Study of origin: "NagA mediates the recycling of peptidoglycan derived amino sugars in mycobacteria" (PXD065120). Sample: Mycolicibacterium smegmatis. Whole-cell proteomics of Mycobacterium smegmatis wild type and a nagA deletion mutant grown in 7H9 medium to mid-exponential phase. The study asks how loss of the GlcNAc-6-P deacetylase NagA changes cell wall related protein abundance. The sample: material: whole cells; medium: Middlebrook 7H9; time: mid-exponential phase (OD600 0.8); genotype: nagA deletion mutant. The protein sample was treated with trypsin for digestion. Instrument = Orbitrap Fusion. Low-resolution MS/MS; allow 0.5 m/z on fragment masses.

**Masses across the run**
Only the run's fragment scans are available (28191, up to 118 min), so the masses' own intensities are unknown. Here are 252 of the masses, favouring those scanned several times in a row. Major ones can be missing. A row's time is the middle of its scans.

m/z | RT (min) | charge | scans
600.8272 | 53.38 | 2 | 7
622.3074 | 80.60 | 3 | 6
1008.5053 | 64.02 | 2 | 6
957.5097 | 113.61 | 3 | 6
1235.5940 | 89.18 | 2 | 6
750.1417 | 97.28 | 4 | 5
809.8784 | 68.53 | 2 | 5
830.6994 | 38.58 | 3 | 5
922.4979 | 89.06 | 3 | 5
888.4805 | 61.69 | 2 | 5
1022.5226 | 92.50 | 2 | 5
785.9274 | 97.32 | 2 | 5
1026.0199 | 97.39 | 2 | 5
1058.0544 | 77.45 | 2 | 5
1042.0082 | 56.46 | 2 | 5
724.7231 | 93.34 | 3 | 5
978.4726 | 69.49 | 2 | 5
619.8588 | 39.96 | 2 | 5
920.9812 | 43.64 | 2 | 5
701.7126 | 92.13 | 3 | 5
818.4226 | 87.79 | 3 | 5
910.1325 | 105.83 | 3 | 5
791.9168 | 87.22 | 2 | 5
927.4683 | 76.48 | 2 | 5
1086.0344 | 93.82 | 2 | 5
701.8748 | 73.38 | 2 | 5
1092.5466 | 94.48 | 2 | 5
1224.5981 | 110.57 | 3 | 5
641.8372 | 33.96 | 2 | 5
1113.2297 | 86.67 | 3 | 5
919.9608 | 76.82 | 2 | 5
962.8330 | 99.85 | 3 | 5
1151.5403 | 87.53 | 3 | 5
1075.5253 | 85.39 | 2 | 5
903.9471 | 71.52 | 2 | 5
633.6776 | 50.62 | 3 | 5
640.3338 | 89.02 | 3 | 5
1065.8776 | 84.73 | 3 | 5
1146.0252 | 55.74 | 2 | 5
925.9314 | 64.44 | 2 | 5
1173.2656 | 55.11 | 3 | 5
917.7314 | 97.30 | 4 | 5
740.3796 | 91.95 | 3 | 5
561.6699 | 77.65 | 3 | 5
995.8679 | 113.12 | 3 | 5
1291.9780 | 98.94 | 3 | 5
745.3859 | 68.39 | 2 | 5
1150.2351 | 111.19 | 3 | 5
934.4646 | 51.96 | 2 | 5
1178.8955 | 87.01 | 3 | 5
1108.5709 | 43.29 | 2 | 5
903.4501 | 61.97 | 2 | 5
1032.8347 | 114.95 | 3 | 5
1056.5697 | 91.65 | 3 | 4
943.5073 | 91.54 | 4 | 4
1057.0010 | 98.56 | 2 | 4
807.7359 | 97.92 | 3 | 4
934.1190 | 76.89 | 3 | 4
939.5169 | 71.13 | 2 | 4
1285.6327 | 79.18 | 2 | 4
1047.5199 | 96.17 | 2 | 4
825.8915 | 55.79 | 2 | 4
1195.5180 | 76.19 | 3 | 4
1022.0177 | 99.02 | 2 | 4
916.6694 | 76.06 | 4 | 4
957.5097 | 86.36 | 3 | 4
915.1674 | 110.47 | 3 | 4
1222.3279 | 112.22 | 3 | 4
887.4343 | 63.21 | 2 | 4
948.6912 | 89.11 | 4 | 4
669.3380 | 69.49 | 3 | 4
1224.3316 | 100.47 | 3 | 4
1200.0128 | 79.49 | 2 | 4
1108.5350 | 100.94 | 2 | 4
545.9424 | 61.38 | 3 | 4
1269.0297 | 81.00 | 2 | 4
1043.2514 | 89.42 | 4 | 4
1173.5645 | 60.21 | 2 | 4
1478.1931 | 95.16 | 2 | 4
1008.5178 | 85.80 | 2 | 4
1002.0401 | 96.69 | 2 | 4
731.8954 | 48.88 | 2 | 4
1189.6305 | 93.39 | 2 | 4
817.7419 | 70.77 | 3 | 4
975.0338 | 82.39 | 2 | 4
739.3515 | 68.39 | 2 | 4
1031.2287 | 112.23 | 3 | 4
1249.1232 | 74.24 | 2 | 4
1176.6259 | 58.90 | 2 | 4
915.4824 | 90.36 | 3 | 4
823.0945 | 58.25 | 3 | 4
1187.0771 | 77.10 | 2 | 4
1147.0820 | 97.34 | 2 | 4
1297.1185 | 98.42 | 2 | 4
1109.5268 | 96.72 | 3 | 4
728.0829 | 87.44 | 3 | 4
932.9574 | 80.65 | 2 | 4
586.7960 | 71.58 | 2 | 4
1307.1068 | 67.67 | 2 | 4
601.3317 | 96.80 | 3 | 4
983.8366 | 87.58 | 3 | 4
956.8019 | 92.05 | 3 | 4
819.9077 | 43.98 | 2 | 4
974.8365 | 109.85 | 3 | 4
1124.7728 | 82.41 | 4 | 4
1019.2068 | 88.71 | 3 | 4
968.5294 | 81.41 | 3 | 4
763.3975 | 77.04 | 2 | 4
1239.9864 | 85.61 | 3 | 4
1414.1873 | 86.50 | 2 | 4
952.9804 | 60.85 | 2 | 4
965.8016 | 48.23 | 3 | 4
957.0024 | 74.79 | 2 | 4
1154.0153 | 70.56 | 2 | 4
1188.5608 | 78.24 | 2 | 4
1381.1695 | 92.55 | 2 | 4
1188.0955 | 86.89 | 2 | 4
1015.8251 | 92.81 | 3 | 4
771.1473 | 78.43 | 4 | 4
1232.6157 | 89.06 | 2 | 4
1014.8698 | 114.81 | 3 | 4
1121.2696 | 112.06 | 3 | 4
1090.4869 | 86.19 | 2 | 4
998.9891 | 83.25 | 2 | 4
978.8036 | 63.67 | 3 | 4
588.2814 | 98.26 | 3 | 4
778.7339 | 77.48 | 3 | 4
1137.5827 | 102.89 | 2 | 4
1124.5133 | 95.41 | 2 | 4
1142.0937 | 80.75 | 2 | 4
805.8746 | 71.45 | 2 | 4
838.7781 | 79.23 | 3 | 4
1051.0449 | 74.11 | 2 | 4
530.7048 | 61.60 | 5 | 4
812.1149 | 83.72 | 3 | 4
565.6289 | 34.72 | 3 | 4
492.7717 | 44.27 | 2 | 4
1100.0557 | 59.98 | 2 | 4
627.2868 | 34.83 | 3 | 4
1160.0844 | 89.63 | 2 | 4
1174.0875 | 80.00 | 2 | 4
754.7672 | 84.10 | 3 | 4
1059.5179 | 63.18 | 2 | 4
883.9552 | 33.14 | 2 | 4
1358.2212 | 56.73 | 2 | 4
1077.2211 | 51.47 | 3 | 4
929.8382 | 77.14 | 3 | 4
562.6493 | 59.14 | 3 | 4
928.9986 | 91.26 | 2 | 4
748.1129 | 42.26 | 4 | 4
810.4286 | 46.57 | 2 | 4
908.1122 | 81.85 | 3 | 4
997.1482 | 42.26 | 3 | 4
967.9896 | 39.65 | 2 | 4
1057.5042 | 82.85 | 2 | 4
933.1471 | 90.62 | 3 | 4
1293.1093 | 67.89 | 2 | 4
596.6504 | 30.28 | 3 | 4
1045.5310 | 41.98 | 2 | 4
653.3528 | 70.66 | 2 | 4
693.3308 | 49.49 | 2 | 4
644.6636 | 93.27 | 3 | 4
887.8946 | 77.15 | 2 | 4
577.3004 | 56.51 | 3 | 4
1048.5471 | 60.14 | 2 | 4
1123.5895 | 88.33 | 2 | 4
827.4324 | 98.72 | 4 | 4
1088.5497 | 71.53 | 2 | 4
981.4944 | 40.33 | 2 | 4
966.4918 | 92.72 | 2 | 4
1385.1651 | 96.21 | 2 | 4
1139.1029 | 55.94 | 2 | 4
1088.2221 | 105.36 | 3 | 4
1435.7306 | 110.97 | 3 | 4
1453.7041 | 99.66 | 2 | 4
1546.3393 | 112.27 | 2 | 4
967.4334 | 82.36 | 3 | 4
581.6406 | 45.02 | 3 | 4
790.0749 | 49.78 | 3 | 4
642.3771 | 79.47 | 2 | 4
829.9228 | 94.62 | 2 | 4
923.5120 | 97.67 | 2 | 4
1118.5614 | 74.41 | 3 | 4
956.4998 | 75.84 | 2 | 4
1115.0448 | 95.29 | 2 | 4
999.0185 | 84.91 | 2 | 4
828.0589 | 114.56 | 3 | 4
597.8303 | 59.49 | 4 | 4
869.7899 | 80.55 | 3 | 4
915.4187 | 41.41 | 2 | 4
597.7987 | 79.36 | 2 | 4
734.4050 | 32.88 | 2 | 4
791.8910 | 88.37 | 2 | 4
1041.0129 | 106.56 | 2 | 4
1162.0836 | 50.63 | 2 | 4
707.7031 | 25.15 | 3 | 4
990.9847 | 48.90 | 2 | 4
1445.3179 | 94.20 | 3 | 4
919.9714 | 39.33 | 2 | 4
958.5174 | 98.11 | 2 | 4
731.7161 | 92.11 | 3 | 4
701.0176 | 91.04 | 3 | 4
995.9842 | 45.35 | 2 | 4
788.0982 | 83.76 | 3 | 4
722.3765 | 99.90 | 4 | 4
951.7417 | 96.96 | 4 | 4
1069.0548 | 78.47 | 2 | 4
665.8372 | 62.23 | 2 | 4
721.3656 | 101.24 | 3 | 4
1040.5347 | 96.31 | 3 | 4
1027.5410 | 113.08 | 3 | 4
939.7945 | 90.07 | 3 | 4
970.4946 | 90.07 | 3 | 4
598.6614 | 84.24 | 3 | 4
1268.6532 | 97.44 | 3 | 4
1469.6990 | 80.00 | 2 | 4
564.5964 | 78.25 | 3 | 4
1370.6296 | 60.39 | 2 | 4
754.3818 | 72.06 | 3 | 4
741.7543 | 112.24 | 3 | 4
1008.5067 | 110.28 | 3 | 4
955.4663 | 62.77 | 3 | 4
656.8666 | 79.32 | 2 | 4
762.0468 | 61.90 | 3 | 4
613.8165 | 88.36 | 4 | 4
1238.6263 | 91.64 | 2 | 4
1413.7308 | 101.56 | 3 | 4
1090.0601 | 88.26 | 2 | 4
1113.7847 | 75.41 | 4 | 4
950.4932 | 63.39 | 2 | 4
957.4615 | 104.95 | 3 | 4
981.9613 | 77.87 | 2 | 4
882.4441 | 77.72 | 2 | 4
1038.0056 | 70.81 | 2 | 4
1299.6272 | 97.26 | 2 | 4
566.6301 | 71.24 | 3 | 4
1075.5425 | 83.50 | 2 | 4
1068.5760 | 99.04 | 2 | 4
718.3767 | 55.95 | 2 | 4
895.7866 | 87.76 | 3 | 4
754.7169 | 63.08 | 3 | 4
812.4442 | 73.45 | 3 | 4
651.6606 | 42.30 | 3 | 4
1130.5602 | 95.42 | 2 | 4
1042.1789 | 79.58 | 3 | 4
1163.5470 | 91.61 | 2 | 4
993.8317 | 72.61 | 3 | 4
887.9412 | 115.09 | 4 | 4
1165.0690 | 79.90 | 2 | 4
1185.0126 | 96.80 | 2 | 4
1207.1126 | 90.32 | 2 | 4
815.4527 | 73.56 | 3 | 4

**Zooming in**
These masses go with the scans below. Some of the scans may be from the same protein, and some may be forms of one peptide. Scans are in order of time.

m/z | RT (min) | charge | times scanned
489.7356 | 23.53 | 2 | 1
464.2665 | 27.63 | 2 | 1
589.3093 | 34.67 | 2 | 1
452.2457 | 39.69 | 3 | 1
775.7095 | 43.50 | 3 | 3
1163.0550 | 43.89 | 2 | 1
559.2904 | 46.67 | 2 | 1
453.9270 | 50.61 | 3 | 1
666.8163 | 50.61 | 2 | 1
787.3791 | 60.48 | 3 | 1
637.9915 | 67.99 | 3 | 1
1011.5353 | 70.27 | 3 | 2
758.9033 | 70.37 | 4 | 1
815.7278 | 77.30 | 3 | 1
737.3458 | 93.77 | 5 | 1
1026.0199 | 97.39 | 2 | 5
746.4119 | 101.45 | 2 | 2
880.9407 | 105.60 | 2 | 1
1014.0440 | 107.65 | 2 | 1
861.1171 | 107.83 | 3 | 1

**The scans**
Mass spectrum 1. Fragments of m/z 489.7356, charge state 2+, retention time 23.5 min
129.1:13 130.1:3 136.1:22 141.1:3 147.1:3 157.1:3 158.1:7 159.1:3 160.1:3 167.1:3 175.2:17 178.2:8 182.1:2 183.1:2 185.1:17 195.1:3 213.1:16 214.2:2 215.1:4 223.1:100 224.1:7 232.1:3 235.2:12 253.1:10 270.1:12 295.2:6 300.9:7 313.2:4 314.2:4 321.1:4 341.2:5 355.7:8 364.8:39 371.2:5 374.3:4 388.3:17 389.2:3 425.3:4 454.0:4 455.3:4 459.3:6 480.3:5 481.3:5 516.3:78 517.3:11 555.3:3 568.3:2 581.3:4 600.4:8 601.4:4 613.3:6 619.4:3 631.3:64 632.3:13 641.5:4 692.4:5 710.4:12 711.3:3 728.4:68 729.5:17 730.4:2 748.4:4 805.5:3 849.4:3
Possible sequences:
#1 SYPDGAGGVR: 0.99
From: Trehalose import ATP-binding protein SugC (sugC, I7FJ82)
Fragment matches:
a2+: 223.1
y6+: 516.3
y8+: 728.4
y7+: 631.3
y8++: 364.8
imm Y: 136.1
y8+ isotope: 729.5
y4+: 388.3
y1+: 175.2
y7+ isotope: 632.3
y8-H2O+: 710.4
y6+ isotope: 517.3
y8-H2O++: 355.7
y1-NH3+: 158.1
y5+: 459.3
y7-H2O+: 613.3
y4-NH3+: 371.2
y3-H2O+: 313.2
y4+ isotope: 389.2
y1-H2O+: 157.1

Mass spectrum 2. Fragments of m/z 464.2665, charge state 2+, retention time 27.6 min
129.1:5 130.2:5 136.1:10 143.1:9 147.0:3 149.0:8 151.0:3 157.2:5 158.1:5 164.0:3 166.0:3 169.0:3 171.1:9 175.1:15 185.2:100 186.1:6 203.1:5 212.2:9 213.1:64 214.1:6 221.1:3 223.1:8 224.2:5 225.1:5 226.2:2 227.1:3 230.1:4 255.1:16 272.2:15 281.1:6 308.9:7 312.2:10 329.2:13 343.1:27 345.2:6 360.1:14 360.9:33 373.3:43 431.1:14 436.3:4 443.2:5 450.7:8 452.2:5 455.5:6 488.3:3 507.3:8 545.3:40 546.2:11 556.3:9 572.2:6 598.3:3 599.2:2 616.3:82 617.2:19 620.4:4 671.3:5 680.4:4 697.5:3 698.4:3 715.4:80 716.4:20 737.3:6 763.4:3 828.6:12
Possible sequences:
#1 VLVAGDTPR: 0.99
From: Phosphonoacetaldehyde hydrolase (MSMEG_4401, A0R0I8)
Fragment matches:
a2+: 185.2
y6+: 616.3
y7+: 715.4
b2+: 213.1
y3+: 373.3
y5+: 545.3
y7+ isotope: 716.4
y6+ isotope: 617.2
y2-NH3+: 255.1
y2+: 272.2
y1+: 175.1
y8+: 828.6
y5+ isotope: 546.2
b3+: 312.2
y1-H2O+: 157.2
y6-H2O+: 598.3
y4+: 488.3
y7-NH3+: 698.4
y7-H2O+: 697.5

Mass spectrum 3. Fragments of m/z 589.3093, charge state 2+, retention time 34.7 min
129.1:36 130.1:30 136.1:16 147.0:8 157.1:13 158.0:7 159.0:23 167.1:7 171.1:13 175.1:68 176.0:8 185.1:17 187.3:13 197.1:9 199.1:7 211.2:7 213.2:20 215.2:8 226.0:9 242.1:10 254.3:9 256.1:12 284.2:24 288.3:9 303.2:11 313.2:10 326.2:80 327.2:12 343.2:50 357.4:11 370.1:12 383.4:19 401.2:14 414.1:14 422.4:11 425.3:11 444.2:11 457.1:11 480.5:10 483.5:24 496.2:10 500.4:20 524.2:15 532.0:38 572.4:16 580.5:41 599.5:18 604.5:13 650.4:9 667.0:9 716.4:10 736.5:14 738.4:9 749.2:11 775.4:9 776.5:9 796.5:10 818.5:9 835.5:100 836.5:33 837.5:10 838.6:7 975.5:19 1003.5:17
Possible sequences:
#1 WRPYLTGER: 0.99
From: Arylsulfatase AtsA (atsA, I7G5N7)
Fragment matches:
y7+: 835.5
b2-NH3+: 326.2
y1+: 175.1
b2+: 343.2
precursor-H2O++: 580.5
y7+ isotope: 836.5
b8+: 1003.5
imm Y: 136.1
y1-H2O+: 157.1
b5+: 716.4
y5++: 288.3
y6+: 738.4

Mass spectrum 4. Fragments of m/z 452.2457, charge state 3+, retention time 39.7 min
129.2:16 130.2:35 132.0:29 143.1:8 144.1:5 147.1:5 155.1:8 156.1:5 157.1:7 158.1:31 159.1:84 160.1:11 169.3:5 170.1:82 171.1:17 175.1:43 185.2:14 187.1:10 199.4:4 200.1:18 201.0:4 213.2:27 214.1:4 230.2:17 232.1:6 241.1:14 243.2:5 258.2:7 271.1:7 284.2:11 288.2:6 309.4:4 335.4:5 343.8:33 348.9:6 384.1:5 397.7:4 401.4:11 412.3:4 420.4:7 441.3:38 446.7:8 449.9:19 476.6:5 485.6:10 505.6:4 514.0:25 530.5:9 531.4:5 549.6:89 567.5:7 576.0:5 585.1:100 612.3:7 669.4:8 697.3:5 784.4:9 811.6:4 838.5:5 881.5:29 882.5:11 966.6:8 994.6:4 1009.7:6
Possible sequences:
#1 WAAGAPDREILR: 0.99
From: FMN dependent NADH:quinone oxidoreductase (azoR, A0QXP9)
Fragment matches:
y11++: 585.1
y10++: 549.6
imm W: 159.1
y1+: 175.1
y5++: 343.8
y1-NH3+: 158.1
y7-NH3+: 881.5
y9++: 514.0
y7++: 449.9
a2+: 230.2
y3+ or y6++: 401.4
y7-NH3+ isotope: 882.5
y8++: 485.6
y6-NH3+: 784.4
y4+: 530.5
b7+ or y5-NH3+: 669.4
b2+: 258.2
y1-H2O+: 157.1
y2+: 288.2

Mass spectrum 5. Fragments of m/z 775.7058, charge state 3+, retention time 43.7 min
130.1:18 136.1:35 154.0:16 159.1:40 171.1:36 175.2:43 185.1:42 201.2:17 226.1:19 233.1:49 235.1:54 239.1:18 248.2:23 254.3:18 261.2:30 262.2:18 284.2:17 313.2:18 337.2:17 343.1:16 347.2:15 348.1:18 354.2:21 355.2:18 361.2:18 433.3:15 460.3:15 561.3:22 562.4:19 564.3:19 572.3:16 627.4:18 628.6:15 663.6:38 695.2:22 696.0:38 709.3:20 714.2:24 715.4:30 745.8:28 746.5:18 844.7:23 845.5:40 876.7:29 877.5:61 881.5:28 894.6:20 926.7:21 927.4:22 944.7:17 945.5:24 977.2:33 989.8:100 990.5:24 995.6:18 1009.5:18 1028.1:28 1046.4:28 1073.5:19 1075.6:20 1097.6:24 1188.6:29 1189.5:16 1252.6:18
Possible sequences:
#1 LGTTTVYVTHDQTEAM(ox)TLGDR: 0.99
From: Trehalose import ATP-binding protein SugC (sugC, I7FJ82)
Fragment matches:
b18++: 989.8
y1+: 175.2
b2+: 171.1
imm Y: 136.1
y17++: 977.2
b11+: 1188.6
y13++: 745.8
y20-H2O++: 1097.6
y12++: 695.2
y5+: 561.3
y16++: 926.7
b13++: 709.3
b10+: 1073.5
y11+: 1252.6
y9+: 1009.5
b11+ isotope: 1189.5
y4+: 460.3
y3+: 347.2

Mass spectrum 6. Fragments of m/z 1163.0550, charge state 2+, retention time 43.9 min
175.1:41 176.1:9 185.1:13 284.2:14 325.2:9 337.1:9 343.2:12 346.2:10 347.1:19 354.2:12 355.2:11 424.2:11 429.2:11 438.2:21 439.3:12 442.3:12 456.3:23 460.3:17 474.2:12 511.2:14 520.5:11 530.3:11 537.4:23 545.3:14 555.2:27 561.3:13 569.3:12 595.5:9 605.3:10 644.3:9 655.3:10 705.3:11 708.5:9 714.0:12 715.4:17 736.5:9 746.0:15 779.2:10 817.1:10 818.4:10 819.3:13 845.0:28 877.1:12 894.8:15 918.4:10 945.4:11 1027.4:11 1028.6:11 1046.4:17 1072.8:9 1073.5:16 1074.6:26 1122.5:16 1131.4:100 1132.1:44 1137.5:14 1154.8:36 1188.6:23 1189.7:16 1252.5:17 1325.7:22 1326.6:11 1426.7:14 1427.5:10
Same neutral mass as scan 5, in a different charge state and at about the same time. The peaks in common include that scan's b10+, b11+, y1+, y3+, y4+, y5+, y11+ and y13++.
Possible sequences:
#1 LGTTTVYVTHDQTEAM(ox)TLGDR: 0.99
From: Trehalose import ATP-binding protein SugC (sugC, I7FJ82)
Fragment matches:
y1+: 175.1
precursor-NH3++: 1154.8
b6-H2O+: 555.2
b11+: 1188.6
b5-H2O+: 456.3
b10++: 537.4
y3+: 347.1
y4+: 460.3
y11+: 1252.5
b11+ isotope: 1189.7
b10+: 1073.5
y13++: 746.0
y10+: 1137.5
a6+: 545.3
y5+: 561.3
y10++: 569.3
b5+: 474.2
y15++: 877.1
y18++: 1027.4
b9-H2O+: 918.4
y7+: 779.2
b7+: 736.5

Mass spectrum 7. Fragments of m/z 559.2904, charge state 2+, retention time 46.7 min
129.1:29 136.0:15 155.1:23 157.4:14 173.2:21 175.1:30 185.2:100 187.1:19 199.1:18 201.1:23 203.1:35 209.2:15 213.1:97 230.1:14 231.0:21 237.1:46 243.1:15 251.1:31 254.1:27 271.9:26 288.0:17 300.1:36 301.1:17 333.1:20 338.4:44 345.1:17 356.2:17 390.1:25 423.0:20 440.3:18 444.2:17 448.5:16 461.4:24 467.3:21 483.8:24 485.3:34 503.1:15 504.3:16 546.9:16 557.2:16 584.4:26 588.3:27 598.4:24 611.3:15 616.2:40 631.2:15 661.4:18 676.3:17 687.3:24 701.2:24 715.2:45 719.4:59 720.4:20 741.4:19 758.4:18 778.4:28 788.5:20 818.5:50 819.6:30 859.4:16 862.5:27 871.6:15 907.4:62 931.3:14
Possible sequences:
#1 ADIVESLGADK: 0.90
From: Trehalose import ATP-binding protein SugC (sugC, I7FJ82)
Fragment matches:
y7+: 719.4
y8+: 818.5
b3+: 300.1
y8+ isotope: 819.6
y1-H2O+: 129.1
y4+: 390.1
y3+: 333.1
y7+ isotope: 720.4
b2+: 187.1
y5+: 503.1

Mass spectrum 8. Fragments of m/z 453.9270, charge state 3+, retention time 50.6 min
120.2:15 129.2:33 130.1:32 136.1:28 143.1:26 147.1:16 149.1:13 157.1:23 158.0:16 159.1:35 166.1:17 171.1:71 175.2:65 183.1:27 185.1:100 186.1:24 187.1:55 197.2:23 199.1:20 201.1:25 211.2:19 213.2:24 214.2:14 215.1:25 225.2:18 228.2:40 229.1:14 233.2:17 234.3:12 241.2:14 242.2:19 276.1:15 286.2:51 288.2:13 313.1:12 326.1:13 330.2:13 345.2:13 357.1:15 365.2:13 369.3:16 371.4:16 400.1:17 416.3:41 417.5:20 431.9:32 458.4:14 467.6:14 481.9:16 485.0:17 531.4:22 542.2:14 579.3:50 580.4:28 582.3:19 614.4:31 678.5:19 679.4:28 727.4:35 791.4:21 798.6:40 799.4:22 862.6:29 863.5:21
Possible sequences:
#1 LVDAVALM(ox)DKLR: 0.99
From: Nucleoside triphosphate pyrophosphohydrolase (mazG, A0R3C4)
Fragment matches:
a2+: 185.1
y1+: 175.2
y3+: 416.3
y7++: 431.9
y7+: 862.6
b2+: 213.2
y1-H2O+: 157.1
y4+: 531.4
y6+: 791.4
y5+: 678.5
y2+: 288.2

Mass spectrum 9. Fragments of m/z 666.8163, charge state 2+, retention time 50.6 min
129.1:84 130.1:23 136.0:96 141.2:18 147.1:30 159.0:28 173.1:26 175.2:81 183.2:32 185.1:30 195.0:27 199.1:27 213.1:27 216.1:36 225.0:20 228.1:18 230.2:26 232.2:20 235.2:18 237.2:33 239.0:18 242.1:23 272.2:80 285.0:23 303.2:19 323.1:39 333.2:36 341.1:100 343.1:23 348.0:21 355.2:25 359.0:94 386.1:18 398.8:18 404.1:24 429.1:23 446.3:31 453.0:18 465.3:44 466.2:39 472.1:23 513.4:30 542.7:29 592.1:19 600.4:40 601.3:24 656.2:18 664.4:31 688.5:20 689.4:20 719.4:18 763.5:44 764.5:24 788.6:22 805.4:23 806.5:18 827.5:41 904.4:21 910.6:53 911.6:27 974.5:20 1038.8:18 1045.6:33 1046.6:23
Possible sequences:
#1 ETQFYAM(ox)LGTR: 0.99
From: Arylsulfatase AtsA (atsA, I7G5N7)
Fragment matches:
b3-H2O+: 341.1
imm Y: 136.0
y1+: 175.2
y7+: 827.5
y3+: 333.2
y4+: 446.3
y6+: 664.4
b2-H2O+: 213.1
y8+: 974.5

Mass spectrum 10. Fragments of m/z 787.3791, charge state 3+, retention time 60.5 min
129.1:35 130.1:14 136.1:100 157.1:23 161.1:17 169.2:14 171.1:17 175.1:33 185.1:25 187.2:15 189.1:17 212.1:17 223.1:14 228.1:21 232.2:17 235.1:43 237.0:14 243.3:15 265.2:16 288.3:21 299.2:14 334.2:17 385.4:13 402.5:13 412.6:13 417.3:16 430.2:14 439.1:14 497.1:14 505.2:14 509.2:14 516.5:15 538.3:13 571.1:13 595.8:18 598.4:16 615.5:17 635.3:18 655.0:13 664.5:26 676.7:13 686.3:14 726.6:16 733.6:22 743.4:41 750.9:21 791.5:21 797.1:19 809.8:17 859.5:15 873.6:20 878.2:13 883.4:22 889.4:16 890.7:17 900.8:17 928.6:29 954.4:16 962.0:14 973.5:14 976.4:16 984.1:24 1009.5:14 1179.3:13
Possible sequences:
#1 TSYTYYPHTAEVGM(ox)GAVVELR: 0.99
From: Arylsulfatase AtsA (atsA, I7G5N7)
Fragment matches:
imm Y: 136.1
y7+: 743.4
y1+: 175.1
y1-H2O+: 157.1
y2+: 288.3
y15++: 791.5
y8+: 890.7
a2+: 161.1
y5+: 615.5
b2+: 189.1
b3-H2O+: 334.2
b2-H2O+: 171.1
y3+: 417.3
y17++: 954.4
y4+: 516.5
y6+: 686.3

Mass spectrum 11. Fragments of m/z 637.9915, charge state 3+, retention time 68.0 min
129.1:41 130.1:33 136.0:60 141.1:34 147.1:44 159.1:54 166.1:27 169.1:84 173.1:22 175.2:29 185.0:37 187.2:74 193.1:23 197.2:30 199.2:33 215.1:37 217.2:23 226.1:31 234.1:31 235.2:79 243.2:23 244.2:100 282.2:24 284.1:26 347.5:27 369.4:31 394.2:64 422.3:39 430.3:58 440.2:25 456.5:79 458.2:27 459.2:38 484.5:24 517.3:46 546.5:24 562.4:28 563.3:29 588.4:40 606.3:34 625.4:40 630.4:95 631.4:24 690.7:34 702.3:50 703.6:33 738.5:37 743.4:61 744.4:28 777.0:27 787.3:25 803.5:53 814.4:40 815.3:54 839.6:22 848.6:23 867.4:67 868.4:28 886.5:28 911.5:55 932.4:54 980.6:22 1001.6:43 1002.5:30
Possible sequences:
#1 YASHEGGIADPAIISWPK: 0.99
From: Arylsulfatase AtsA (atsA, I7G5N7)
Fragment matches:
y2+: 244.2
y5+: 630.4
b2+: 235.2
y8++: 456.5
y6+: 743.4
imm Y: 136.0
y3+: 430.3
y8+: 911.5
imm W: 159.1
b8+: 815.3
b7+: 702.3
y4+: 517.3
y1+: 147.1
y1-H2O+: 129.1
b5+: 588.4
y7+: 814.4
b4+: 459.2
y11++: 606.3
y2-H2O+: 226.1
y6+ isotope: 744.4
b9+: 886.5
y5+ isotope: 631.4
b2-H2O+: 217.2
y16++: 839.6

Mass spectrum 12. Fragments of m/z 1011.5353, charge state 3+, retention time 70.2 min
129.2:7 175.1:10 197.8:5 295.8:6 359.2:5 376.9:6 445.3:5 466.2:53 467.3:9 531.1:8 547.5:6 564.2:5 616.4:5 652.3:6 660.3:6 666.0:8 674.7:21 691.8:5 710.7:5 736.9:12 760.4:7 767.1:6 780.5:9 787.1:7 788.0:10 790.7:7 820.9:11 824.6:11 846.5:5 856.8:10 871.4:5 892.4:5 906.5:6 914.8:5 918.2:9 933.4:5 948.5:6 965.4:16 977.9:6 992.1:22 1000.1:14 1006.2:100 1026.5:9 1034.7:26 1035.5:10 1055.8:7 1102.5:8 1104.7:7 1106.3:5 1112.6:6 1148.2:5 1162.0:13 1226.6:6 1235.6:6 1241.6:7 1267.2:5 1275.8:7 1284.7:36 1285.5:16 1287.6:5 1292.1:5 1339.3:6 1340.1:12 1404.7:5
Possible sequences:
#1 QARPENIIVGIRPEHIEDSALLDGYAR: 0.90
From: Trehalose import ATP-binding protein SugC (sugC, I7FJ82)
Fragment matches:
y4+: 466.2
b23++: 1284.7
b18++: 1034.7
b12++: 674.7
y9+: 965.4
y1+: 175.1
b23+++: 856.8
y4+ isotope: 467.3
y20++: 1112.6
y24++: 1339.3
y9-NH3+: 948.5

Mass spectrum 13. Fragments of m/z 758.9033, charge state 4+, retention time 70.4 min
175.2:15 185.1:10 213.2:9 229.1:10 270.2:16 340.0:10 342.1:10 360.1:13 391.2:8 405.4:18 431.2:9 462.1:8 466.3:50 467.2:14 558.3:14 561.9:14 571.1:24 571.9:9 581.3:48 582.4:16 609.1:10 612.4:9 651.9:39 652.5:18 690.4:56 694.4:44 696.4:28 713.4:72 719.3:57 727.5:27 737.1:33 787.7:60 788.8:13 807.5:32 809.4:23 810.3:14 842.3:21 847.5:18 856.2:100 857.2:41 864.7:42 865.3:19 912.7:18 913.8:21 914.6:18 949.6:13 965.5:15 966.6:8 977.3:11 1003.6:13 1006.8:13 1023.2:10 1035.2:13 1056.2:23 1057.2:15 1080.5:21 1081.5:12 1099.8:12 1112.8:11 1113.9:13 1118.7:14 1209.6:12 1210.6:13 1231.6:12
Same neutral mass as scan 12, in a different charge state and at about the same time. Shared peaks include that scan's y1+, y4+, y9+ and y20++.
Possible sequences:
#1 QARPENIIVGIRPEHIEDSALLDGYAR: 0.99
From: Trehalose import ATP-binding protein SugC (sugC, I7FJ82)
Fragment matches:
b15++: 856.2
b14++: 787.7
b19+++: 719.3
b18+++: 690.4
y4+: 466.3
y5+: 581.3
y6+: 694.4
b17+++: 651.9
y7+: 807.5
b6+: 696.4
y19++: 1056.2
b7+: 809.4
y10+: 1080.5
b16++: 912.7
b7++: 405.4
y9+: 965.5
y1+: 175.2
y4+ isotope: 467.2
b7+ isotope: 810.3
b9-H2O+: 1003.6
b20++: 1113.9
y18++: 1006.8
y11+: 1209.6
y10+ isotope: 1081.5
y20++: 1112.8
b17++: 977.3
y2-NH3+: 229.1
y3-H2O+: 391.2
y9+ isotope: 966.6

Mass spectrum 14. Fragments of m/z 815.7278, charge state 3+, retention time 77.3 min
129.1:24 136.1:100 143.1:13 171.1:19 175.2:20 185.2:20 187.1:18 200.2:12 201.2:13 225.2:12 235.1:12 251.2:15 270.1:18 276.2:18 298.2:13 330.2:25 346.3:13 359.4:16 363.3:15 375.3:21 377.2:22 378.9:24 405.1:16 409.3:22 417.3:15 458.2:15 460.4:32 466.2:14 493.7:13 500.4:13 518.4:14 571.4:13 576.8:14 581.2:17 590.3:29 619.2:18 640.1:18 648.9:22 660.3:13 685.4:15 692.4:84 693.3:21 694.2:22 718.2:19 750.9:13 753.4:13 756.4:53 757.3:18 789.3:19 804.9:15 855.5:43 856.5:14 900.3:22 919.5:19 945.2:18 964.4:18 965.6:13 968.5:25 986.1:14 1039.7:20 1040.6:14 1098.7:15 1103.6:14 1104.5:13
Possible sequences:
#1 DRDIAM(ox)VFQSYALYPHM(ox)TVR: 0.99
From: Trehalose import ATP-binding protein SugC (sugC, I7FJ82)
Fragment matches:
imm Y: 136.1
y6+: 756.4
y14-H2O++: 855.5
y7++: 460.4
b10++: 590.3
y5++: 330.2
y6++: 378.9
b7++: 409.3
y3+: 375.3
y1+: 175.2
y7+: 919.5
y6+ isotope: 757.3
y9+: 1103.6
b5+: 571.4
y9+ isotope: 1104.5
b4+: 500.4

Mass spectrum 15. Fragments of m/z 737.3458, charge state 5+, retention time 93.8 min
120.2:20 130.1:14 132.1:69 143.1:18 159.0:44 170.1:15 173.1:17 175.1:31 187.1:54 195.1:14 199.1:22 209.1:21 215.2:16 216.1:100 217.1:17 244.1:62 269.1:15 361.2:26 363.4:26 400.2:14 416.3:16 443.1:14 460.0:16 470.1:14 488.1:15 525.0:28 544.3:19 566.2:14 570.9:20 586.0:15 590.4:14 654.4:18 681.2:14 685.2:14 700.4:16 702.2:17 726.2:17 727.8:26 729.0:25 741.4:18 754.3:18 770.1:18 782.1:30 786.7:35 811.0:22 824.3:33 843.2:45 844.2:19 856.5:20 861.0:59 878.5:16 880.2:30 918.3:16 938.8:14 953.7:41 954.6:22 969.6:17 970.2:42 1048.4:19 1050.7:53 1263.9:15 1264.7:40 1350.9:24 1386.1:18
Possible sequences:
#1 GWFANTVHAATPSGWGHFADDRWELFHIDADR: 0.99
From: Arylsulfatase AtsA (atsA, I7G5N7)
Fragment matches:
a2+: 216.1
b2+: 244.1
y17++: 1050.7
y21+++: 843.2
imm W: 159.0
y25+++: 970.2
y15++: 953.7
y1+: 175.1
y19+++: 782.1
y14++ or b17-H2O++: 880.2
y3+: 361.2
y20+++: 811.0
imm F: 120.2
y24++: 1386.1
y6+: 726.2
y8-NH3+: 969.6
y21++: 1263.9

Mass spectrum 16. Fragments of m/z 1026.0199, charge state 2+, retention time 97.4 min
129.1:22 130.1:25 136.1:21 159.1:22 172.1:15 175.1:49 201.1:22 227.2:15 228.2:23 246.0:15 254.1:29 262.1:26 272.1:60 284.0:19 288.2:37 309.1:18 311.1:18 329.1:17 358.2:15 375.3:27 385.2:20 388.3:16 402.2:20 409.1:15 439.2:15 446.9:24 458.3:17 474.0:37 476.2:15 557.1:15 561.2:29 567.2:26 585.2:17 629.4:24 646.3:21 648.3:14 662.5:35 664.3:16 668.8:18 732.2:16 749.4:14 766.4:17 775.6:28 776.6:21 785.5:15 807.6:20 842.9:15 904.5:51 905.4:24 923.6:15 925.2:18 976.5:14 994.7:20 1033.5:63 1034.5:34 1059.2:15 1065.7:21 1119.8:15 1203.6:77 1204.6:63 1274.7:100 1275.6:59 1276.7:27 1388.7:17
Possible sequences:
#1 STTLNM(ox)IAGLEEITSGELR: 0.99
From: Trehalose import ATP-binding protein SugC (sugC, I7FJ82)
Fragment matches:
y12+: 1274.7
y11+: 1203.6
y11+ isotope: 1204.6
y9+: 1033.5
b3-H2O+: 272.1
y12+ isotope: 1275.6
y8+: 904.5
y1+: 175.1
y2+: 288.2
y6+: 662.5
y9+ isotope: 1034.5
y5+: 561.2
a4+: 375.3
a3+: 262.1
b6-H2O+: 646.3
b4-H2O+: 385.2
b6+: 664.3
a7+: 749.4

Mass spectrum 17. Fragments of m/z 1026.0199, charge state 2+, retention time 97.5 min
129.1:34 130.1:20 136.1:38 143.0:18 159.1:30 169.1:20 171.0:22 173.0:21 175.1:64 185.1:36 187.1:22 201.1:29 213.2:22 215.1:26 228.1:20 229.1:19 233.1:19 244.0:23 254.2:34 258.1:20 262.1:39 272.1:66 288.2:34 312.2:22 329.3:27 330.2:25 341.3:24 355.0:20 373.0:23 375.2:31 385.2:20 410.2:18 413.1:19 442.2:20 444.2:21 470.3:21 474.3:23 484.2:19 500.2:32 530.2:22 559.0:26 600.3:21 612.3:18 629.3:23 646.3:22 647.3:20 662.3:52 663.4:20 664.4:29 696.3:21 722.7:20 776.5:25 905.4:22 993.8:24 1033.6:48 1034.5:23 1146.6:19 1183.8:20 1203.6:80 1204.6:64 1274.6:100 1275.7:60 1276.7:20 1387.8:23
The same precursor as scan 16 and at about the same time. Shared peaks include scan 16's b6+, y1+, y2+, y6+, y9+, y11+ and y12+.
Possible sequences:
#1 STTLNM(ox)IAGLEEITSGELR: 0.99
From: Trehalose import ATP-binding protein SugC (sugC, I7FJ82)
Fragment matches:
y12+: 1274.6
y11+: 1203.6
b3-H2O+: 272.1
y11+ isotope: 1204.6
y1+: 175.1
y12+ isotope: 1275.7
y6+: 662.3
y9+: 1033.6
a3+: 262.1
y2+: 288.2
b5-NH3+: 500.2
a4+: 375.2
b6+: 664.4
y4+: 474.3
y13+: 1387.8
y9+ isotope: 1034.5
b2-H2O+: 171.0
b6-H2O+: 646.3
b9+: 905.4
b4-H2O+: 385.2
y6+ isotope: 663.4
y10+: 1146.6

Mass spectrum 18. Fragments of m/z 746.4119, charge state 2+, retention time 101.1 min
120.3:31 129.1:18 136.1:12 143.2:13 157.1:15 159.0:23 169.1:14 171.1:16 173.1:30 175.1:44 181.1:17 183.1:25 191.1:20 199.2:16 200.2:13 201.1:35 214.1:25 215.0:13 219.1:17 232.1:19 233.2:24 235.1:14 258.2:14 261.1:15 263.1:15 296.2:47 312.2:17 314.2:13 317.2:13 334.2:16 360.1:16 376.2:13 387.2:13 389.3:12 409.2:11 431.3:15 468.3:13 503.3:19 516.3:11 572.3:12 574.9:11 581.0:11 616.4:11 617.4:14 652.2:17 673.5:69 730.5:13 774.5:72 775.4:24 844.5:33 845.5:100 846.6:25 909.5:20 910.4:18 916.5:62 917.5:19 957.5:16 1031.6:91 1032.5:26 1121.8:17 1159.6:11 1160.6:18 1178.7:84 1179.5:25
Possible sequences:
#1 LSIFDAATGLNLTR: 0.99
From: Trehalose import ATP-binding protein SugC (sugC, I7FJ82)
Fragment matches:
y8+: 845.5
y10+: 1031.6
y11+: 1178.7
y7+: 774.5
y6+: 673.5
y9+: 916.5
b3-H2O+: 296.2
y1+: 175.1
b2+: 201.1
imm F: 120.3
a2+: 173.1
y10+ isotope: 1032.5
y11+ isotope: 1179.5
y8+ isotope: 846.6
b2-H2O+: 183.1
y7+ isotope: 775.4
y4+: 503.3
y9+ isotope: 917.5
y11-H2O+: 1160.6
y1-H2O+: 157.1
y2-H2O+: 258.2
b3+: 314.2
y3+: 389.3
y10++: 516.3
y5+: 616.4

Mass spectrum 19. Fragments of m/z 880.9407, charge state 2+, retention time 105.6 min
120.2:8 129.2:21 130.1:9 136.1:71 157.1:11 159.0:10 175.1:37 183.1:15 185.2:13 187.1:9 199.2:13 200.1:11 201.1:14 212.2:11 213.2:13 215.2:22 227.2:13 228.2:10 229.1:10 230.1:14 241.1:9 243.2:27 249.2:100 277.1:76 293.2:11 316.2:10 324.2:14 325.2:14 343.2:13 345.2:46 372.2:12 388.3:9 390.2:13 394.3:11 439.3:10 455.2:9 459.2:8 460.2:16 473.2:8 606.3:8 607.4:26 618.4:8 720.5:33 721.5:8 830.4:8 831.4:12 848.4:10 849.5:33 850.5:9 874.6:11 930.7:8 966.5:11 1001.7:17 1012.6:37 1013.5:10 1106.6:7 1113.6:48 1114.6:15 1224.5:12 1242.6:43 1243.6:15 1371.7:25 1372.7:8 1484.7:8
Possible sequences:
#1 YLLEETYELFDAVR: 0.99
From: Nucleoside triphosphate pyrophosphohydrolase (mazG, A0R3C4)
Fragment matches:
a2+: 249.2
b2+: 277.1
y9+: 1113.6
y3+: 345.2
y10+: 1242.6
y8+: 1012.6
y1+: 175.1
y6+: 720.5
y7+: 849.5
y5+: 607.4
y11+: 1371.7
y4+: 460.2
y10+ isotope: 1243.6
y9+ isotope: 1114.6
b3+: 390.2
y7-H2O+: 831.4
b3-H2O+: 372.2
y1-H2O+: 157.1
y8+ isotope: 1013.5
y7+ isotope: 850.5
y11+ isotope: 1372.7
y12+: 1484.7
imm F: 120.2

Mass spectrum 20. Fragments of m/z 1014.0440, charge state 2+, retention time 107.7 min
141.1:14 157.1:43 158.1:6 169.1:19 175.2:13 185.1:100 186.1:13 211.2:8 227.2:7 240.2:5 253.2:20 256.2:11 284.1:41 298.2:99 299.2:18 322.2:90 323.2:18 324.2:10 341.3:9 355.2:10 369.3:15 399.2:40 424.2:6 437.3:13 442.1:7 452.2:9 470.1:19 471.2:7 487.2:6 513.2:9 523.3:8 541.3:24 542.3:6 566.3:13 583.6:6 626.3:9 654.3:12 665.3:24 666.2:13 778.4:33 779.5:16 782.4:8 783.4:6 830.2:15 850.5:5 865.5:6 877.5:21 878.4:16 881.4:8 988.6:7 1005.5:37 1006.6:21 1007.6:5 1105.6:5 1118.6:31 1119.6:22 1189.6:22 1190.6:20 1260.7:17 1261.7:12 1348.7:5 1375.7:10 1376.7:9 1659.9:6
Possible sequences:
#1 ALLAPADDAALQVIVEDFR: 0.99
From: Phosphonoacetaldehyde hydrolase (MSMEG_4401, A0R0I8)
Fragment matches:
b2+: 185.1
b3+: 298.2
y2+: 322.2
a2+ or y1-H2O+: 157.1
y6+: 778.4
y9+: 1118.6
y5+: 665.3
y9+ isotope: 1119.6
y10+: 1189.6
y7+: 877.5
y10+ isotope: 1190.6
y11+: 1260.7
y6+ isotope: 779.5
y15++: 830.2
b4+: 369.3
y3+: 437.3
y1+: 175.2
y4+: 566.3
y5+ isotope: 666.2
y11+ isotope: 1261.7
y12+: 1375.7
a4+: 341.3
y12+ isotope: 1376.7
a10+: 881.4
y8-NH3+: 988.6
y16++: 865.5

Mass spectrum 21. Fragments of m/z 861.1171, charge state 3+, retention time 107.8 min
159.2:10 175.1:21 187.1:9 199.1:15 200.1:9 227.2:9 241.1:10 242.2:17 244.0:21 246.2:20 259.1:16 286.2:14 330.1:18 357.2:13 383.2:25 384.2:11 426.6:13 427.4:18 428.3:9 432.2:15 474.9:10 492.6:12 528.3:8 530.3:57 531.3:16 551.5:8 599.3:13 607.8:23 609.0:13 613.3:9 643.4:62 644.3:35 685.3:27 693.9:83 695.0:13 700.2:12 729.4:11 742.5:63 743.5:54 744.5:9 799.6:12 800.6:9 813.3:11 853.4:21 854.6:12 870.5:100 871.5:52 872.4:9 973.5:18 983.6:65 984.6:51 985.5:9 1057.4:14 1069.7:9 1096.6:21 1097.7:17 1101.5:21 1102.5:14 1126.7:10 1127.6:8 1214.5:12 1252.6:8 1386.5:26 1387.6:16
Possible sequences:
#1 SGNADELREELGDVLLQVLFHAR: 0.99
From: Nucleoside triphosphate pyrophosphohydrolase (mazG, A0R3C4)
Fragment matches:
y7+: 870.5
b13++: 693.9
y8+: 983.6
y6+: 742.5
y5+: 643.4
y4+: 530.3
y7+ isotope: 871.5
y8+ isotope: 984.6
b13+: 1386.5
y3+: 383.2
b11++: 607.8
b10+: 1101.5
y9+: 1096.6
y1+: 175.1
y7-NH3+: 853.4
y2+: 246.2
b4+: 330.1
y9+ isotope: 1097.7
y4+ isotope: 531.3
b3+: 259.1
b13+ isotope: 1387.6
b10+ isotope: 1102.5
y7-NH3+ isotope: 854.6
b11+: 1214.5
y21+++: 813.3
y19++: 1126.7
b3-H2O+: 241.1
b10++: 551.5

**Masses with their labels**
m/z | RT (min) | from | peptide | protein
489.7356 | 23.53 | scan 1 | SYPDGAGGVR | sugC
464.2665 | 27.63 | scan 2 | VLVAGDTPR | Phosphonoacetaldehyde hydrolase (A0R0I8)
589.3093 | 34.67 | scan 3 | WRPYLTGER | atsA
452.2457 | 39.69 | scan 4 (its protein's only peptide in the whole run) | WAAGAPDREILR | azoR (rests on one peptide)
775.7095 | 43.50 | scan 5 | LGTTTVYVTHDQTEAM(ox)TLGDR | sugC
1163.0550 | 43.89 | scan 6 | LGTTTVYVTHDQTEAM(ox)TLGDR | sugC
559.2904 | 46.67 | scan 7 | ADIVESLGADK | sugC
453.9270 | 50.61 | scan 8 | LVDAVALM(ox)DKLR | mazG
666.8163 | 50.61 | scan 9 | ETQFYAM(ox)LGTR | atsA
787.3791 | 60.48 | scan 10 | TSYTYYPHTAEVGM(ox)GAVVELR | atsA
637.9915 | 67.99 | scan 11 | YASHEGGIADPAIISWPK | atsA
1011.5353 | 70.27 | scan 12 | QARPENIIVGIRPEHIEDSALLDGYAR | sugC
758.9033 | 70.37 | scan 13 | QARPENIIVGIRPEHIEDSALLDGYAR | sugC
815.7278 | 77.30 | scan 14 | DRDIAM(ox)VFQSYALYPHM(ox)TVR | sugC
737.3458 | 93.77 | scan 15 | GWFANTVHAATPSGWGHFADDRWELFHIDADR | atsA
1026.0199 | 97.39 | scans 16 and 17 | STTLNM(ox)IAGLEEITSGELR | sugC
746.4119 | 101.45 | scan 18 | LSIFDAATGLNLTR | sugC
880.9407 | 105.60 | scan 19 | YLLEETYELFDAVR | mazG
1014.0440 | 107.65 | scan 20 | ALLAPADDAALQVIVEDFR | Phosphonoacetaldehyde hydrolase (A0R0I8)
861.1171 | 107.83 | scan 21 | SGNADELREELGDVLLQVLFHAR | mazG

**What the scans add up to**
- Scans 1, 5, 6, 7, 12, 13, 14, 16, 17 and 18: 7 peptides of Trehalose import ATP-binding protein SugC (sugC, I7FJ82). These scans cover residues 12-21, 48-66, 79-98, 188-208, 276-302, 312-322 and 377-390 of its 406 residues.
- Scans 2 and 20: 2 peptides of Phosphonoacetaldehyde hydrolase (MSMEG_4401, A0R0I8). These scans cover residues 68-86 and 178-186 of its 241 residues.
- Scans 3, 9, 10, 11 and 15: 5 peptides of Arylsulfatase AtsA (atsA, I7G5N7). These scans cover residues 420-437, 498-508, 514-545 and 590-619 of its 786 residues.
- Scans 8, 19 and 21: 3 peptides of Nucleoside triphosphate pyrophosphohydrolase (mazG, A0R3C4). These scans cover residues 87-98 and 115-151 of its 324 residues.